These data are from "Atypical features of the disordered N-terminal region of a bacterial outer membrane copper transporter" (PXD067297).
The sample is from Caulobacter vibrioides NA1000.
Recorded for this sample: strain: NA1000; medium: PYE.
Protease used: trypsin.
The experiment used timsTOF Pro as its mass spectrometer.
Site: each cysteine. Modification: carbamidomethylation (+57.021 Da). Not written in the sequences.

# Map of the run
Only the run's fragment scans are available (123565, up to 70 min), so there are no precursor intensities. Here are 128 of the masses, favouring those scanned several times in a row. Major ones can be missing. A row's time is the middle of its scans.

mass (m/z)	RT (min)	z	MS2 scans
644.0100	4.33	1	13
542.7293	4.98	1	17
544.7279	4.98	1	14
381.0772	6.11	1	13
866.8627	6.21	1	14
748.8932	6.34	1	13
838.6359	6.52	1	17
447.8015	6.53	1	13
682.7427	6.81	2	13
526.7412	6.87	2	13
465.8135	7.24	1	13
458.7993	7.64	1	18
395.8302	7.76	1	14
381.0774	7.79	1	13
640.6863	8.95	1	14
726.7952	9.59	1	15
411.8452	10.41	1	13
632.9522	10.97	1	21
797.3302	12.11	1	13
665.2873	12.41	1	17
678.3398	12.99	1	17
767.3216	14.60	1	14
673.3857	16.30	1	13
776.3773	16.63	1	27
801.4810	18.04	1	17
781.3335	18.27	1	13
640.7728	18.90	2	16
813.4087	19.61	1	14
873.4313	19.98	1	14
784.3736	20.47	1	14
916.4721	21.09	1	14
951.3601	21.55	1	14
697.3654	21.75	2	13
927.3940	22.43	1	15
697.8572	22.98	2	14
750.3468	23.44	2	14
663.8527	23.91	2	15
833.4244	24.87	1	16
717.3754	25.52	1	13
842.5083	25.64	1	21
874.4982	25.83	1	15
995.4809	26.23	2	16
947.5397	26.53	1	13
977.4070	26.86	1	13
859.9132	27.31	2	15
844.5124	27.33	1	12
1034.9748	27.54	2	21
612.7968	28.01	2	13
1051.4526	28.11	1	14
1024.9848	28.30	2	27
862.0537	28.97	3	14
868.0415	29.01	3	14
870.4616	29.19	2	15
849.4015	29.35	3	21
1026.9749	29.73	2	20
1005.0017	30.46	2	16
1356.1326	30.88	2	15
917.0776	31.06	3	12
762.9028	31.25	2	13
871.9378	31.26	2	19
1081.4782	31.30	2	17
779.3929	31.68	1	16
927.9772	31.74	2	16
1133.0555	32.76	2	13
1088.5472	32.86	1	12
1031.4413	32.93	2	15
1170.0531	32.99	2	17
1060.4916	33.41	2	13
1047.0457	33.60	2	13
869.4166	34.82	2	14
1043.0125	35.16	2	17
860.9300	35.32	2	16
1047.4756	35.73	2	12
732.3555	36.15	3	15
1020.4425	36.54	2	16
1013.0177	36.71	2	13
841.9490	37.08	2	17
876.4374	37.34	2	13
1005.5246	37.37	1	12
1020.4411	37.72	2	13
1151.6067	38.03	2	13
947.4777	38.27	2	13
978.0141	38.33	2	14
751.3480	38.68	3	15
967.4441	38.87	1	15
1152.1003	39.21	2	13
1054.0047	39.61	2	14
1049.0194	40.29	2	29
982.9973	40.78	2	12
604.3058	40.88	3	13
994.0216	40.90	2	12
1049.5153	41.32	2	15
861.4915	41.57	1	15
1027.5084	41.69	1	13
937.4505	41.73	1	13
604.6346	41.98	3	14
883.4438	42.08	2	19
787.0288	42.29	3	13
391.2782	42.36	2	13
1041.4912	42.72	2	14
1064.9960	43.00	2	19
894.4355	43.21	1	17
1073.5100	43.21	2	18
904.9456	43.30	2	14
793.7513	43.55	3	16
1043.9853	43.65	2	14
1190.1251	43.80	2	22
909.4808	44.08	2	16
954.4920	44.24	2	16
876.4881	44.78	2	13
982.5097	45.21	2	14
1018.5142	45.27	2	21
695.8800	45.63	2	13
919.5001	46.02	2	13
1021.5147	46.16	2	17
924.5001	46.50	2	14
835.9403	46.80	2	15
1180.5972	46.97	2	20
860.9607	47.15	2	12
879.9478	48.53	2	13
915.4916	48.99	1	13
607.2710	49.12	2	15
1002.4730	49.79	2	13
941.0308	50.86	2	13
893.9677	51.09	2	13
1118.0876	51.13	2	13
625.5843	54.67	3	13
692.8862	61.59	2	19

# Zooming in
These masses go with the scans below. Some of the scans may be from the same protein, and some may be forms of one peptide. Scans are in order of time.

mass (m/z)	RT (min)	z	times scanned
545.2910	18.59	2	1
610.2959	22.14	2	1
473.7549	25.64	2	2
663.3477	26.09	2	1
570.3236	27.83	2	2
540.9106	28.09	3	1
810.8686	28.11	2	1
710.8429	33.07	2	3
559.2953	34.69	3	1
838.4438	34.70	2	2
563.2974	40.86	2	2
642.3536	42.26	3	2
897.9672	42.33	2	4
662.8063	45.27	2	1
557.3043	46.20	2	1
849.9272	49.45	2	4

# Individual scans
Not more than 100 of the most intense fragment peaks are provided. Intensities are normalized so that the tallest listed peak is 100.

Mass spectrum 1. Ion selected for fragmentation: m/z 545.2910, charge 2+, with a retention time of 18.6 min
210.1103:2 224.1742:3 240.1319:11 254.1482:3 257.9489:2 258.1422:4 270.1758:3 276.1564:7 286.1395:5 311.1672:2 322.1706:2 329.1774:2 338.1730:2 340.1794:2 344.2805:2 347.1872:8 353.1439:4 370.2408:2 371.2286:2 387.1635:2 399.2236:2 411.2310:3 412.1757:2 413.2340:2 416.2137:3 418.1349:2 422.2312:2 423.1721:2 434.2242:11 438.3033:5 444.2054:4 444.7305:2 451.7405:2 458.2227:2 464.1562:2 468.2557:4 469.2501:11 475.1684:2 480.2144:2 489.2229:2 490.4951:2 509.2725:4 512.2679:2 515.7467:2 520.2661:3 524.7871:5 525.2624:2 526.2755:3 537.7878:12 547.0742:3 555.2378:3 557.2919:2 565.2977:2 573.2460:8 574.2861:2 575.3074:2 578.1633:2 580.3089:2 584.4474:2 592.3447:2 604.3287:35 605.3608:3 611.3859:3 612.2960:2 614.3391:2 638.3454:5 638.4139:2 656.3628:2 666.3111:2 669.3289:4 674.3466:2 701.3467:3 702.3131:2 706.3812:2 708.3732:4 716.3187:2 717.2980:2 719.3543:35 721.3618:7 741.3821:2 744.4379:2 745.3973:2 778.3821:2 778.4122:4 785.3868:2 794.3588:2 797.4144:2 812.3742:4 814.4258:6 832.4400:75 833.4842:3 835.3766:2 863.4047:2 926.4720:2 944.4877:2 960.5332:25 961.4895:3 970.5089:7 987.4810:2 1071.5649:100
Best hit: EKSLTPSAEK (prob. 95%)
From: Transcription-repair-coupling factor (mfd, A0A0H3C9F5)
Assignments: y2 at 276.1564, y3 at 347.1872, y4 at 434.2242, y7 at 745.3973, y8 at 832.4400, y9 at 960.5332, b2 at 258.1422, b6 at 656.3628, b8 at 814.4258, y3-18 at 329.1774, y4-18 at 416.2137, b2-18 at 240.1319, b6-18 at 638.3454, b8-17 at 797.4144, TPS internal at 286.1395, SLTP internal at 399.2236

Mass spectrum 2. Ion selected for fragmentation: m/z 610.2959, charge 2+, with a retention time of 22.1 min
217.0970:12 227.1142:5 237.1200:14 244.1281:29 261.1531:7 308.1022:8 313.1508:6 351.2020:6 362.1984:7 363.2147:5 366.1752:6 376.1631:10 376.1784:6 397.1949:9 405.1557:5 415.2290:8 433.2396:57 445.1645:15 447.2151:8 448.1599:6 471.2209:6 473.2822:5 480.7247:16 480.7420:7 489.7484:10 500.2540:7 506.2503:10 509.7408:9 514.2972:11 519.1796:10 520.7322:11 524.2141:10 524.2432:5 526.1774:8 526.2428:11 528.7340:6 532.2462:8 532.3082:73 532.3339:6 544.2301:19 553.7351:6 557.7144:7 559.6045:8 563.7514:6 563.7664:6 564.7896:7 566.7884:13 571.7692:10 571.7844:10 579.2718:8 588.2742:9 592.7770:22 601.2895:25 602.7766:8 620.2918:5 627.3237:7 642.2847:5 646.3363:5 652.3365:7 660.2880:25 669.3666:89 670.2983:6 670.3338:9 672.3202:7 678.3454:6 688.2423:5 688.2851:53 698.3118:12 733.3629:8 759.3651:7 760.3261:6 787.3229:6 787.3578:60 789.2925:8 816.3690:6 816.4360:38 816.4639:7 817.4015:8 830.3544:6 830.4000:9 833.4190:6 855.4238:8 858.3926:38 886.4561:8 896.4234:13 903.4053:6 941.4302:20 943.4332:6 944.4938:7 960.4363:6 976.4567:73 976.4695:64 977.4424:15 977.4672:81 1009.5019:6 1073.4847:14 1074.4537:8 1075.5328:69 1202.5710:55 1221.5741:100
Best hit: SGVCFHVATNK (prob. 99%)
From: Lipoprotein (CCNA_01534, A0A0H3C865)
Assignments: y2 at 261.1531, y3 at 362.1984, y4 at 433.2396, y5 at 532.3082, y6 at 669.3666, y7 at 816.4360, y8 at 976.4695, y9 at 1075.5328, y10^2 at 566.7884, b3 at 244.1281, b6 at 688.2851, b7 at 787.3578, b8 at 858.3926, b10 at 1073.4847, y4-18 at 415.2290, y5-18 at 514.2972, y6-17 at 652.3365, b9-18 at 941.4302, b9-18^2 at 471.2209, b10-17^2 at 528.7340, a6 at 660.2880, a8 at 830.4000, precursor-18^2 at 601.2895, CFH internal at 445.1645, VCFH internal at 544.2301

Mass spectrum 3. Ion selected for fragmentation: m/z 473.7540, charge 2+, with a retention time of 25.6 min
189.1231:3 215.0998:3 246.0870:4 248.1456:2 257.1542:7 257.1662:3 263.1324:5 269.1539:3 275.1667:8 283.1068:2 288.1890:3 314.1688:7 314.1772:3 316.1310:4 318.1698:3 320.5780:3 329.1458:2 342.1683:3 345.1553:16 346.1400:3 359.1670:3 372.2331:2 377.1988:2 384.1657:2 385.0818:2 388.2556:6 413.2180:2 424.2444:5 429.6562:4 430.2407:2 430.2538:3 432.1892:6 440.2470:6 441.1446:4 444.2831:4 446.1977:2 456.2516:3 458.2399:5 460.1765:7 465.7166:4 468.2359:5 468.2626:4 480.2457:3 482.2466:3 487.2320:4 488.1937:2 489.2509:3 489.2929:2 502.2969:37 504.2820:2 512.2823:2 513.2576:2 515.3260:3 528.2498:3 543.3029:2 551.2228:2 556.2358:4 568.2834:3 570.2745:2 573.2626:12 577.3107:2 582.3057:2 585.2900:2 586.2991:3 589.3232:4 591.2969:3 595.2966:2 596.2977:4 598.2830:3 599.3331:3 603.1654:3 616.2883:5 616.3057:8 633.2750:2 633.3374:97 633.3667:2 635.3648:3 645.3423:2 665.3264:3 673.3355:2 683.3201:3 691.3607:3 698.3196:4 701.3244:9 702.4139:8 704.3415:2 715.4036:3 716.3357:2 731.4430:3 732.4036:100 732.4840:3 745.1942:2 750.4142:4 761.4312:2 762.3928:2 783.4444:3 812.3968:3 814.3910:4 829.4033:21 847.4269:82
Best hit: VDVMNLQK (prob. 99%)
From: Thioredoxin reductase (CCNA_03013, A0A0H3CAI8)
Assignments: y2 at 275.1667, y3 at 388.2556, y4 at 502.2969, y5 at 633.3374, y6 at 732.4036, y7 at 847.4269, b2 at 215.0998, b3 at 314.1688, y5-17 at 616.3057, y7-18 at 829.4033, MN internal at 246.0870, VMN internal at 345.1553, DVM internal at 346.1400, VMNL internal at 458.2399, MNLQ internal at 487.2320

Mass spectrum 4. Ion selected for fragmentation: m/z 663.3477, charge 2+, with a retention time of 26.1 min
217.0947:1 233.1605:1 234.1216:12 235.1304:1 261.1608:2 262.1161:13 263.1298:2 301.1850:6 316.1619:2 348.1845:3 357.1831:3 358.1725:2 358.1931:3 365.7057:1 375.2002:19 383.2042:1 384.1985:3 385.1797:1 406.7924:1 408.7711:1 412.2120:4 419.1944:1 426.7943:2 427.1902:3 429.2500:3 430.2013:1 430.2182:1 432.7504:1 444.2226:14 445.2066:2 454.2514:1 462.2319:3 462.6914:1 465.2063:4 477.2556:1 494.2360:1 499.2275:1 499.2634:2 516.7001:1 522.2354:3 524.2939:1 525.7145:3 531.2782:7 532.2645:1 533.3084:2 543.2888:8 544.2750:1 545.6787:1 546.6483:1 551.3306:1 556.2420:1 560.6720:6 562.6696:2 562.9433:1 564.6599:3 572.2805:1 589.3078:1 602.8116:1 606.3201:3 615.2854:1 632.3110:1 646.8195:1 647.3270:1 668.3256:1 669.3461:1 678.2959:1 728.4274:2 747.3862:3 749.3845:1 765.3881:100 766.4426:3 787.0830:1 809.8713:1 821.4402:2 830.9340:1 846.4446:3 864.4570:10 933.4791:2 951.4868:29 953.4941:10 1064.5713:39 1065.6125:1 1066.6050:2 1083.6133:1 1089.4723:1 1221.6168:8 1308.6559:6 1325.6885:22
Best hit: NFISVPHTEGPK (prob. 99%)
From: Thioredoxin reductase (CCNA_03013, A0A0H3CAI8)
Assignments: y3 at 301.1850, y5 at 531.2782, y6 at 668.3256, y7 at 765.3881, y7^2 at 383.2042, y8 at 864.4570, y9 at 951.4868, y10 at 1064.5713, y11^2 at 606.3201, b2 at 262.1161, b3 at 375.2002, b4 at 462.2319, y4-18 at 412.2120, y7-18 at 747.3862, y8-18 at 846.4446, y9-18 at 933.4791, b3-17 at 358.1725, b4-18 at 444.2226, b4-17 at 445.2066, b5-18 at 543.2888, b5-17 at 544.2750, a2 at 234.1216, FI internal at 261.1608, PHTE internal at 465.2063

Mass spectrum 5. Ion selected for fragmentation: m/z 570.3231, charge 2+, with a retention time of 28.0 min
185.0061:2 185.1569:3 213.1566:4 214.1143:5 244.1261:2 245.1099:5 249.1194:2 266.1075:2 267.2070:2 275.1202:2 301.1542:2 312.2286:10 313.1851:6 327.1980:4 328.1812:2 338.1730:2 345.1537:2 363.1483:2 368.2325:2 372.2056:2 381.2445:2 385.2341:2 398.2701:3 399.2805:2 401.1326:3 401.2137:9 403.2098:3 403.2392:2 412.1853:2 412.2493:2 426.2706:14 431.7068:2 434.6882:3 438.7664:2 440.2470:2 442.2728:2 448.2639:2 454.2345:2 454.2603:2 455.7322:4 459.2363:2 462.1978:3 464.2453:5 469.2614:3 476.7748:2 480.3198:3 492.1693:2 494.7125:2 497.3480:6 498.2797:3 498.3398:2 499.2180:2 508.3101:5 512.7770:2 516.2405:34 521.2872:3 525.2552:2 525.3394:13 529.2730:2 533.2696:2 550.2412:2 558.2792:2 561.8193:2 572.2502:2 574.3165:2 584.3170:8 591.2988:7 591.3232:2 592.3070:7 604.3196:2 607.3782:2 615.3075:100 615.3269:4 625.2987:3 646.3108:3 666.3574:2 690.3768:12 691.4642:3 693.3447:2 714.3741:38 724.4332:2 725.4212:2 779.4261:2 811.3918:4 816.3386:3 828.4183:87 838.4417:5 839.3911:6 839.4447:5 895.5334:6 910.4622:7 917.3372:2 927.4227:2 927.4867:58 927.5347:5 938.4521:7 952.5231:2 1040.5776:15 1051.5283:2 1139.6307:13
Best hit: VLVNVVDRPE (prob. 99%)
From: precorrin-2 dehydrogenase (CCNA_00024, A0A0H3C2J6)
Assignments: y2 at 245.1099, y3 at 401.2137, y4 at 516.2405, y5 at 615.3075, y6 at 714.3741, y7 at 828.4183, y8 at 927.4867, y8^2 at 464.2453, y9 at 1040.5776, b2 at 213.1566, b3 at 312.2286, b4 at 426.2706, b5 at 525.3394, b8 at 895.5334, b8^2 at 448.2639, y4-17 at 499.2180, y7-17 at 811.3918, y8-17 at 910.4622, y8-17^2 at 455.7322, b5-17 at 508.3101, b6-17 at 607.3782, precursor-17^2 at 561.8193, precursor at 1139.6307, VNV internal at 313.1851

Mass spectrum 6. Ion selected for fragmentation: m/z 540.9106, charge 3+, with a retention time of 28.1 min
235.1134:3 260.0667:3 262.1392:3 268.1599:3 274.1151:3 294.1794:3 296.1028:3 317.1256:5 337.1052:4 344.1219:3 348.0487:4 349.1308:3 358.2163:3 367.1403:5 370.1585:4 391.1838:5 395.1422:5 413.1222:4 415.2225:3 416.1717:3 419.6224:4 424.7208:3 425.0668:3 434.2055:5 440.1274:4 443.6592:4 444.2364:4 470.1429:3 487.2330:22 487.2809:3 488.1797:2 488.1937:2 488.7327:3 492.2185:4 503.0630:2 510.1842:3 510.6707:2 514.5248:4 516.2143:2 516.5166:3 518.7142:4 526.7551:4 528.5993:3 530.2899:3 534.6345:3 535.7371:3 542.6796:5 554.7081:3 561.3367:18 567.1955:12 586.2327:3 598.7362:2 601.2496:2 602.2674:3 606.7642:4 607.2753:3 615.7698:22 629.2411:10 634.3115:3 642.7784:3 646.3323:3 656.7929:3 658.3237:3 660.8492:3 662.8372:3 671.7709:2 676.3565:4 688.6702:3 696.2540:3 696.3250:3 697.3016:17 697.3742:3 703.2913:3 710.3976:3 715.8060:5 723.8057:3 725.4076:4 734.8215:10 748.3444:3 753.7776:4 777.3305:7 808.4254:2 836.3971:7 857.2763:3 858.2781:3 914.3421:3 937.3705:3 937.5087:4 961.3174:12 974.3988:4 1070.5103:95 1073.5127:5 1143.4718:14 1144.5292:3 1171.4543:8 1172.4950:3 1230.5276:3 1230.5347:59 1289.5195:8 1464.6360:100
Best hit: GVAYCPHCDGPLFK (prob. 99%)
From: Thioredoxin reductase (CCNA_03013, A0A0H3CAI8)
Assignments: y2 at 294.1794, y5 at 561.3367, y6 at 676.3565, y7 at 836.3971, y8^2 at 487.2330, y9 at 1070.5103, y10 at 1230.5347, y10^2 at 615.7698, y11^2 at 697.3016, y12 at 1464.6360, y9-18^2 at 526.7551, y10-18^2 at 606.7642, b11-18^2 at 598.7362, HCD internal at 413.1222, HCDG internal at 470.1429, PHCDG internal at 567.1955

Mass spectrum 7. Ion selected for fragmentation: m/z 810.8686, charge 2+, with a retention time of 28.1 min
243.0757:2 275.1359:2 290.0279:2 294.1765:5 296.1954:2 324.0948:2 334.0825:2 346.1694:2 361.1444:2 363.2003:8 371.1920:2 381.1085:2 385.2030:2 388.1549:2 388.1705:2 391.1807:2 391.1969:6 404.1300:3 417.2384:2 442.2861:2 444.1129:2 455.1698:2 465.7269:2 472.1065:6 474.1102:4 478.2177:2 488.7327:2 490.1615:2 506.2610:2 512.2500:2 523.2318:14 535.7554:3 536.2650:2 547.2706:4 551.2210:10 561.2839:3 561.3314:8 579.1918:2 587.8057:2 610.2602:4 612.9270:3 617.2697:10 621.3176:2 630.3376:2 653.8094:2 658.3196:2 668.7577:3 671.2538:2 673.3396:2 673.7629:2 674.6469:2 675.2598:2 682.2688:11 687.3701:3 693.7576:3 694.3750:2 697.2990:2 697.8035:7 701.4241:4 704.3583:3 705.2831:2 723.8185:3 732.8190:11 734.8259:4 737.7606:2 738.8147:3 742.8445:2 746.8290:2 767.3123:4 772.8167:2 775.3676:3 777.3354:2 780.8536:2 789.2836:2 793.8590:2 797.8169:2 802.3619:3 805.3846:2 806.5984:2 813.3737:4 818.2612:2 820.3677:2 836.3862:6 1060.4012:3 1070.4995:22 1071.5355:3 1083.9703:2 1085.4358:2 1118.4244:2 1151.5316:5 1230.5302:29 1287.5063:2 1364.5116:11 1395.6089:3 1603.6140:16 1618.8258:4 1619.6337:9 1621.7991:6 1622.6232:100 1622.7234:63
The same neutral mass as scan 6, in a different charge state and at about the same time. Shared peaks include that scan's y2, y5, y7, y9, y10 and y11^2.
Best hit: GVAYCPHCDGPLFK (prob. 99%)
From: Thioredoxin reductase (CCNA_03013, A0A0H3CAI8)
Assignments: y2 at 294.1765, y5 at 561.3314, y7 at 836.3862, y9 at 1070.4995, y9^2 at 535.7554, y10 at 1230.5302, y11^2 at 697.2990, y12^2 at 732.8190, b4 at 391.1969, b5 at 551.2210, b9 at 1060.4012, y8-18^2 at 478.2177, y12-18^2 at 723.8185, b7-18 at 767.3123, a4 at 363.2003, a5 at 523.2318, precursor-17^2 at 802.3619

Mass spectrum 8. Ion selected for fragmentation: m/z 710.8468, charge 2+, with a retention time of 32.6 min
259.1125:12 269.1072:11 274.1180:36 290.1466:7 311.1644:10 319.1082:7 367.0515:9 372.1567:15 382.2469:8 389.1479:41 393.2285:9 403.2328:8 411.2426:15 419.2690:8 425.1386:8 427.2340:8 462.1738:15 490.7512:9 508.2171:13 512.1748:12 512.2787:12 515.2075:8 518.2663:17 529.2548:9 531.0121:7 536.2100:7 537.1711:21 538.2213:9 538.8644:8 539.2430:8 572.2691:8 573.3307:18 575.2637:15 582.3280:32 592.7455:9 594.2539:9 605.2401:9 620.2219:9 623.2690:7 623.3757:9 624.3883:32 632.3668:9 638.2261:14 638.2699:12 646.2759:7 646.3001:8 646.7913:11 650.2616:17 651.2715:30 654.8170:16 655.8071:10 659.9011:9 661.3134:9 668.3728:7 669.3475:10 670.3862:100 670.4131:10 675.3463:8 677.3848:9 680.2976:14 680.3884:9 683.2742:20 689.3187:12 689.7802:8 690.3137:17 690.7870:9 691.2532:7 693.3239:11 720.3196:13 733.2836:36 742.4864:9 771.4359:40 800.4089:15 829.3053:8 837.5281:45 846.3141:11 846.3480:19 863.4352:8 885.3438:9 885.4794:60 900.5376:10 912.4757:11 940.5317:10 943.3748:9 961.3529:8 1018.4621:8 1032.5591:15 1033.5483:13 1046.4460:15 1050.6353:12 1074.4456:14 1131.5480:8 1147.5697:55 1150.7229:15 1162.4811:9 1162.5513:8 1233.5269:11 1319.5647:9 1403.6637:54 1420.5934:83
Best hit: LCDFNTPAVIDR (prob. 99%)
From: precorrin-2 dehydrogenase (CCNA_00024, A0A0H3C2J6)
Assignments: y2 at 290.1466, y3 at 403.2328, y5 at 573.3307, y6 at 670.3862, y7 at 771.4359, y8 at 885.4794, y9 at 1032.5591, y10 at 1147.5697, b2 at 274.1180, b3 at 389.1479, b4 at 536.2100, b5 at 650.2616, b9 at 1018.4621, b10 at 1131.5480, b6-18 at 733.2836, CDFN internal at 537.1711

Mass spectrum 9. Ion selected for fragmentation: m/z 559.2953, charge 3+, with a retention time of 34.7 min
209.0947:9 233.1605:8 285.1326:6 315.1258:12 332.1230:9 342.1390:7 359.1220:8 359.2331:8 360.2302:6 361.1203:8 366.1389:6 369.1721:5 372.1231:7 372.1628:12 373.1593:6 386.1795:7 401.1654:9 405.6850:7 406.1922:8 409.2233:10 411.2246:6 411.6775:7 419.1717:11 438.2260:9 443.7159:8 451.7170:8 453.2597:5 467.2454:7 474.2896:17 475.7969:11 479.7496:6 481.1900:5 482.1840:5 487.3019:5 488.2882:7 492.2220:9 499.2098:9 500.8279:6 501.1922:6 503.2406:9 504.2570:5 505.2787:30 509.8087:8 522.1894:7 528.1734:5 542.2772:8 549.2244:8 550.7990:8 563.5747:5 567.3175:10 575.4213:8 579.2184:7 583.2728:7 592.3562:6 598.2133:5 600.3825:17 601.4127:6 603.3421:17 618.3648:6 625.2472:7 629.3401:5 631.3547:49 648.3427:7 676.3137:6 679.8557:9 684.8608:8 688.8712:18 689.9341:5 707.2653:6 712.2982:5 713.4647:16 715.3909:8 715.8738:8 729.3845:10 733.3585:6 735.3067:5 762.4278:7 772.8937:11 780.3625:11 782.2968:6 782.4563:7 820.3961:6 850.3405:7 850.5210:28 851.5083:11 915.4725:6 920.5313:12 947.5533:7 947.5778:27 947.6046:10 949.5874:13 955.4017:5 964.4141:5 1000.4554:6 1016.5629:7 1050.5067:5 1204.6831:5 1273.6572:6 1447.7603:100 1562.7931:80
Best hit: LDADGADAPHLIQLAR (prob. 99%)
From: precorrin-2 dehydrogenase (CCNA_00024, A0A0H3C2J6)
Assignments: y3 at 359.2331, y4 at 487.3019, y5 at 600.3825, y6 at 713.4647, y7 at 850.5210, y8 at 947.5778, y8^2 at 474.2896, y9^2 at 509.8087, y10^2 at 567.3175, y11 at 1204.6831, y12^2 at 631.3547, y13^2 at 688.8712, y14 at 1447.7603, y15 at 1562.7931, b14^2 at 715.8738, y13-18^2 at 679.8557, y14-18^2 at 715.3909, y15-18^2 at 772.8937, DADG internal at 359.1220

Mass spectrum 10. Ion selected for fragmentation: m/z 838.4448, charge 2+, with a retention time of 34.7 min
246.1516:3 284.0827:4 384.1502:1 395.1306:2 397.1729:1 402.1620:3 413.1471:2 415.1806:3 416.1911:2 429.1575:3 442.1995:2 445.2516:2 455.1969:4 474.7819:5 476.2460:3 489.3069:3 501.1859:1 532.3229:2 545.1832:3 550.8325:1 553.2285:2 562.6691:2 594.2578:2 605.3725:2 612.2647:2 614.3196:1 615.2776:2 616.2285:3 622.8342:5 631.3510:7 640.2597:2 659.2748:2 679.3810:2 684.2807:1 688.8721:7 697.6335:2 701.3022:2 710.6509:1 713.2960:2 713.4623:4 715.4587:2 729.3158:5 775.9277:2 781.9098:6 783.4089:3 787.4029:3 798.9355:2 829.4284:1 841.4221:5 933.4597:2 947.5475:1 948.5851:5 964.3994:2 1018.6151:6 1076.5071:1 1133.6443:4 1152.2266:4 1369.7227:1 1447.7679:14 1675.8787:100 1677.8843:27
The same neutral mass as scan 9, at another charge and at about the same time. The peaks in common include scan 9's y6, y12^2, y13^2 and y14.
Best hit: LDADGADAPHLIQLAR (prob. 99%)
From: precorrin-2 dehydrogenase (CCNA_00024, A0A0H3C2J6)
Assignments: y2 at 246.1516, y6 at 713.4623, y9 at 1018.6151, y10 at 1133.6443, y12^2 at 631.3510, y13^2 at 688.8721, y14 at 1447.7679, y15^2 at 781.9098, b4 at 415.1806, b8 at 729.3158, b11 at 1076.5071, y12-17^2 at 622.8342, b4-18 at 397.1729, b7-18 at 640.2597, precursor-18^2 at 829.4284, precursor at 1675.8787

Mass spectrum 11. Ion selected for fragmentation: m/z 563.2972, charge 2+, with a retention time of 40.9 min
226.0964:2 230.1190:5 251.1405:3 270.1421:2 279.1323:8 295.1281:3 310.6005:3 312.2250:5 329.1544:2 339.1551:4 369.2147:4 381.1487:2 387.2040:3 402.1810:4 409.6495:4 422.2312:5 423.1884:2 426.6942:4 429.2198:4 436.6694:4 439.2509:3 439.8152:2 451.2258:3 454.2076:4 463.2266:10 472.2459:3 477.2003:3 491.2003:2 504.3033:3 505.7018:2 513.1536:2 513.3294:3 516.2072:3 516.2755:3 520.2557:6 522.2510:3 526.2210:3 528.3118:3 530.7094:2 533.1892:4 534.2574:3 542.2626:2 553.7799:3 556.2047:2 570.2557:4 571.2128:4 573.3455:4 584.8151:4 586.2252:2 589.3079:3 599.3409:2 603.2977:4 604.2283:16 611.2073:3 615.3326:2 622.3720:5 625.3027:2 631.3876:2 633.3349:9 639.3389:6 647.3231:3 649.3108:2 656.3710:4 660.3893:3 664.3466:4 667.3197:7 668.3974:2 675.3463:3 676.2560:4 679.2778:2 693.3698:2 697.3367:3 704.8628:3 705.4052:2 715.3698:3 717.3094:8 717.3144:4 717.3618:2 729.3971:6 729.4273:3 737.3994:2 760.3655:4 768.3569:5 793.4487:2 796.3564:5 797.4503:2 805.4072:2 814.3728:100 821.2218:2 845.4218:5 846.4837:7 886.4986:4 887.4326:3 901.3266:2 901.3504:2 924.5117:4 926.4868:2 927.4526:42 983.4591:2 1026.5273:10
Best hit: VVLPLDHGFE (prob. 99%)
From: Transcription-repair-coupling factor (mfd, A0A0H3C9F5)
Assignments: y2 at 295.1281, y5 at 604.2283, y6 at 717.3144, y7 at 814.3728, y8 at 927.4526, y9 at 1026.5273, b3 at 312.2250, y5-18 at 586.2252, y7-18 at 796.3564, LPLD internal at 439.2509, PLDH internal at 463.2266, PLDHGF internal at 667.3197

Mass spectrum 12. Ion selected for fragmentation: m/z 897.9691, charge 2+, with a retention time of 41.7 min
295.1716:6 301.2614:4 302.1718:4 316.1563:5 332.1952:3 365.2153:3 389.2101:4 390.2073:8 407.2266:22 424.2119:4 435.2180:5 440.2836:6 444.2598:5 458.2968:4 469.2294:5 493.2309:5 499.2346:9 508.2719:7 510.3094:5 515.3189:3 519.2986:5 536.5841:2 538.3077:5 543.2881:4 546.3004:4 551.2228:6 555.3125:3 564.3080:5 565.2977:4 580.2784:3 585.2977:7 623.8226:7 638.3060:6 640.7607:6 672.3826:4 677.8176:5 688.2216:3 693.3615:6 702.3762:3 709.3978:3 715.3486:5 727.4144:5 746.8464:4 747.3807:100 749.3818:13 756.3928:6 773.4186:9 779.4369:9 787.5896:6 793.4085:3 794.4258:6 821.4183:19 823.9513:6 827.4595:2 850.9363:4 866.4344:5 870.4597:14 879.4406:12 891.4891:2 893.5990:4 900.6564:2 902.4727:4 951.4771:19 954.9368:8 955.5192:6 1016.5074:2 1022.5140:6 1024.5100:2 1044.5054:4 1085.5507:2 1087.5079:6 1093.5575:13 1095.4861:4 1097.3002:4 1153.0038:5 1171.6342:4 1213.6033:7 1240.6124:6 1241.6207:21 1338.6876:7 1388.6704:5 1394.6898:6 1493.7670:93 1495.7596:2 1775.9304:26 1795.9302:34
Best hit: TSIPGVFAAGDATVTPYK (prob. 90%)
From: Thioredoxin reductase (CCNA_03013, A0A0H3CAI8)
Assignments: y3 at 407.2266, y4 at 508.2719, y7 at 779.4369, y9 at 951.4771, y10 at 1022.5140, y11 at 1093.5575, y12 at 1240.6124, y15 at 1493.7670, y15^2 at 747.3807, b3 at 302.1718, b6 at 555.3125, b7 at 702.3762, b8 at 773.4186, b11 at 1016.5074, y3-17 at 390.2073, PGVFAA internal at 543.2881

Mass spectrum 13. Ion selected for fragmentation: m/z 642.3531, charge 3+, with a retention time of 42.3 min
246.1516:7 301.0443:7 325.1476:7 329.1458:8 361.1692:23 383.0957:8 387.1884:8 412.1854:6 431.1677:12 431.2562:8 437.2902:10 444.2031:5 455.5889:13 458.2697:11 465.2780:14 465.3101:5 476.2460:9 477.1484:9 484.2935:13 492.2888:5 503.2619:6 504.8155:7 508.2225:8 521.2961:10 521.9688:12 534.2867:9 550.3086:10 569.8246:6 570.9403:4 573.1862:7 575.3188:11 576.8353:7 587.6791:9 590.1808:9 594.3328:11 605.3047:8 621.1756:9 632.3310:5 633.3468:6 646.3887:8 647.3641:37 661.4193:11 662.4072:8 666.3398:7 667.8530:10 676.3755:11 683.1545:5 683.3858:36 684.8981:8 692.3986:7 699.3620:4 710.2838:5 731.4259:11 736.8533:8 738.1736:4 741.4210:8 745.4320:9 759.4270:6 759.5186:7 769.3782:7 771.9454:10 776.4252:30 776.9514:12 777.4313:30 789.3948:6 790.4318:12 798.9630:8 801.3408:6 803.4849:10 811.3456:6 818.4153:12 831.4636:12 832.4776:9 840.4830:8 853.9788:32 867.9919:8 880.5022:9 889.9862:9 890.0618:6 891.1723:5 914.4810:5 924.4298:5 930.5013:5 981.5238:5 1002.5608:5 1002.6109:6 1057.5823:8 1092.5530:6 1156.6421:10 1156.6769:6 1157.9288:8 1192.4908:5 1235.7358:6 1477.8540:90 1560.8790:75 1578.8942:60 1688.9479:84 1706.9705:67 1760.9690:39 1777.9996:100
Best hit: LITHPVDPALVHALTQAE (prob. 99%)
From: precorrin-2 dehydrogenase (CCNA_00024, A0A0H3C2J6)
Assignments: y6 at 632.3310, y7 at 769.3782, y9 at 981.5238, y11^2 at 575.3188, b4 at 465.2780, b7 at 776.4252, b11 at 1156.6769, b12^2 at 647.3641, b14 at 1477.8540, b15 at 1578.8942, b16 at 1706.9705, b16^2 at 853.9788, b17 at 1777.9996, y3-18 at 329.1458, b11-18^2 at 569.8246, b15-18 at 1560.8790, b16-18 at 1688.9479, b17-17 at 1760.9690, b17-18^2 at 880.5022, b7 iso1 at 777.4313

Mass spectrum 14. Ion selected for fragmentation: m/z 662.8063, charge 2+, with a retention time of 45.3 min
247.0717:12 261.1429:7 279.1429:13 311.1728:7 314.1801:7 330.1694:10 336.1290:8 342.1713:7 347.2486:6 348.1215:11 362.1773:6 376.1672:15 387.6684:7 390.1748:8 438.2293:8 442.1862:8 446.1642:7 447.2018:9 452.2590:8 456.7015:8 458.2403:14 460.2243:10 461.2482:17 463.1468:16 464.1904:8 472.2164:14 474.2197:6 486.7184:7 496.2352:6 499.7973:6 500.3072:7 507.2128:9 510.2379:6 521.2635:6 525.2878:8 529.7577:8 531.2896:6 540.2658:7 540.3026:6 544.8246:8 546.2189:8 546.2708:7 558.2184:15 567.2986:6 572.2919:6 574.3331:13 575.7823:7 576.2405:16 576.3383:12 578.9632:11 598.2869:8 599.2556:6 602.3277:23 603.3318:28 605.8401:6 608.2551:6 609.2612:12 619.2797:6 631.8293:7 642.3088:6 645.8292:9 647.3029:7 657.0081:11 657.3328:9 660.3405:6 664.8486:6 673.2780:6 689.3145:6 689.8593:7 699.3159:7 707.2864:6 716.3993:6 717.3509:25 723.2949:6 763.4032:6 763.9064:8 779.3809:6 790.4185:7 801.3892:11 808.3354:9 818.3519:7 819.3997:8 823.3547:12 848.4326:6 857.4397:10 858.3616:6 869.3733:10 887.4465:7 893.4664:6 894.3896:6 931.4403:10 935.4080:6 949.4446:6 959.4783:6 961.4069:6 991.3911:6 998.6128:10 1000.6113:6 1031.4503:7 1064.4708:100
Best hit: FGGQVLDTMDIE (prob. 99%)
From: Thioredoxin reductase (CCNA_03013, A0A0H3CAI8)
Assignments: y2 at 261.1429, y3 at 376.1672, y4 at 507.2128, y5 at 608.2551, y6 at 723.2949, b4 at 390.1748, b6 at 602.3277, b7 at 717.3509, b9 at 949.4446, b10 at 1064.4708, y7-18 at 818.3519, b5-17 at 472.2164, b8-17 at 801.3892, b9-18 at 931.4403, a6 at 574.3331, DTM internal at 348.1215, DTMD internal at 463.1468

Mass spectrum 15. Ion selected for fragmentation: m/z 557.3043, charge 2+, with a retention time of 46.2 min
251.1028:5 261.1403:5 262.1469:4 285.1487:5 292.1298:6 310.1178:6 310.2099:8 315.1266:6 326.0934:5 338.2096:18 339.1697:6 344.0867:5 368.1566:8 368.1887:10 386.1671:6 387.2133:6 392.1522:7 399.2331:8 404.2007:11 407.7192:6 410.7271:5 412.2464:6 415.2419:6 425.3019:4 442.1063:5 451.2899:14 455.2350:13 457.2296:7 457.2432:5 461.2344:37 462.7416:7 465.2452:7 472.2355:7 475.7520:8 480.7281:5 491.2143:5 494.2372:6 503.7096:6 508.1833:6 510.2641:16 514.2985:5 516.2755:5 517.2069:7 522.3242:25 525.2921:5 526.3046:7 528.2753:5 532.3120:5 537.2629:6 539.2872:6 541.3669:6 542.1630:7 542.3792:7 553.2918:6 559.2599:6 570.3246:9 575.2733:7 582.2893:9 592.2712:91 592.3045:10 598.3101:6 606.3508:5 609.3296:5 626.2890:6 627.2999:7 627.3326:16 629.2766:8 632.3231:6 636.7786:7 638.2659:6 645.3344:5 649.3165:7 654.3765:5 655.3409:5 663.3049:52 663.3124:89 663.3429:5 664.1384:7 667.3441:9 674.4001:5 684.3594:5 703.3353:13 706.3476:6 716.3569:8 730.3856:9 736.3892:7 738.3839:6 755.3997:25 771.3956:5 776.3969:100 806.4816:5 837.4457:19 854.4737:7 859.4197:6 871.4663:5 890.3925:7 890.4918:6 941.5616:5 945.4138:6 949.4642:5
Best hit: (pyro)-QIIIAMGEGAK (prob. 90%)
From: Thioredoxin reductase (CCNA_03013, A0A0H3CAI8)
Assignments: y5 at 461.2344, y6 at 592.2712, y7 at 663.3124, y8 at 776.3969, b3 at 338.2096, b4 at 451.2899, b5 at 522.3242, y9-18 at 871.4663, a3 at 310.2099, GEGA internal at 315.1266

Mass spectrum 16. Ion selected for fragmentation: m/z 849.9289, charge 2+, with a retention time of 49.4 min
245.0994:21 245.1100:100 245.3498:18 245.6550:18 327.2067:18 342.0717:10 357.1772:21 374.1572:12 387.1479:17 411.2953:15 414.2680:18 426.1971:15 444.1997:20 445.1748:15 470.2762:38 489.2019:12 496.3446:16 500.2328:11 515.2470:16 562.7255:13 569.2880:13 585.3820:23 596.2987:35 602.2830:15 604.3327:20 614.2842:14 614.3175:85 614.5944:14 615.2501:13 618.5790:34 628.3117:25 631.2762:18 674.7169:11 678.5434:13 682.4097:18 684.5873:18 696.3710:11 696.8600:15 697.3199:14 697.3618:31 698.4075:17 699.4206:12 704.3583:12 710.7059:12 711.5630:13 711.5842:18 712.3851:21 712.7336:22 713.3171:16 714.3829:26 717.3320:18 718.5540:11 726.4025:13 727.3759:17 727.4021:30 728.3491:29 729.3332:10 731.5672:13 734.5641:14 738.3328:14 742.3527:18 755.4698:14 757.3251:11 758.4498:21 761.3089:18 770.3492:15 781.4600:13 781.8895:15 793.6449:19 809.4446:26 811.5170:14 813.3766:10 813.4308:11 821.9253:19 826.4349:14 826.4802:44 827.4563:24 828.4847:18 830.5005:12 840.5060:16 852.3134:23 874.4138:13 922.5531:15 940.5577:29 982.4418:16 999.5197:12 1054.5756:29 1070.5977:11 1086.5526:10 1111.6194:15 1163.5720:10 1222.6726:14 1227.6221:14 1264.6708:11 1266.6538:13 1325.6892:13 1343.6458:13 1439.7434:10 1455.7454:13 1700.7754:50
Best hit: ALGSADVLVLDGDVEPE (prob. 99%)
From: precorrin-2 dehydrogenase (CCNA_00024, A0A0H3C2J6)
Assignments: y2 at 245.1100, y3 at 374.1572, b6 at 515.2470, b7 at 614.3175, b8 at 727.4021, b9 at 826.4802, b11 at 1054.5756, b12 at 1111.6194, b14 at 1325.6892, b7-18 at 596.2987

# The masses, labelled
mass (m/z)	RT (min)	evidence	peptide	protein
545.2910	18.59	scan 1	EKSLTPSAEK	mfd
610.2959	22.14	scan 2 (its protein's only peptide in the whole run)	SGVCFHVATNK	Lipoprotein (A0A0H3C865) (rests on one peptide)
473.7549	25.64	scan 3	VDVMNLQK	Thioredoxin reductase (A0A0H3CAI8)
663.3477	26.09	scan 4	NFISVPHTEGPK	Thioredoxin reductase (A0A0H3CAI8)
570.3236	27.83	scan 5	VLVNVVDRPE	precorrin-2 dehydrogenase (A0A0H3C2J6)
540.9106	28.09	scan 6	GVAYCPHCDGPLFK	Thioredoxin reductase (A0A0H3CAI8)
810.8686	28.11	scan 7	GVAYCPHCDGPLFK	Thioredoxin reductase (A0A0H3CAI8)
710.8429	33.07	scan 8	LCDFNTPAVIDR	precorrin-2 dehydrogenase (A0A0H3C2J6)
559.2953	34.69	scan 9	LDADGADAPHLIQLAR	precorrin-2 dehydrogenase (A0A0H3C2J6)
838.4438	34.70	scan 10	LDADGADAPHLIQLAR	precorrin-2 dehydrogenase (A0A0H3C2J6)
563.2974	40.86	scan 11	VVLPLDHGFE	mfd
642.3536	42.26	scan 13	LITHPVDPALVHALTQAE	precorrin-2 dehydrogenase (A0A0H3C2J6)
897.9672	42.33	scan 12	TSIPGVFAAGDATVTPYK	Thioredoxin reductase (A0A0H3CAI8)
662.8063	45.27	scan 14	FGGQVLDTMDIE	Thioredoxin reductase (A0A0H3CAI8)
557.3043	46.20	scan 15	(pyro)-QIIIAMGEGAK	Thioredoxin reductase (A0A0H3CAI8)
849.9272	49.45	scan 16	ALGSADVLVLDGDVEPE	precorrin-2 dehydrogenase (A0A0H3C2J6)

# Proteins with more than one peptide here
- Scans 1 and 11: 2 peptides of Transcription-repair-coupling factor (mfd, A0A0H3C9F5). These scans cover residues 438-447 and 925-934 of its 1155 residues.
- Scans 3, 4, 6, 7, 12, 14 and 15: 6 peptides of Thioredoxin reductase (CCNA_03013, A0A0H3CAI8). These scans cover residues 244-267, 281-288, 340-353 and 478-506 of its 527 residues.
- Scans 5, 8, 9, 10, 13 and 16: 5 peptides of precorrin-2 dehydrogenase (CCNA_00024, A0A0H3C2J6). These scans cover residues 80-101, 218-234, 246-261 and 269-286 of its 296 residues.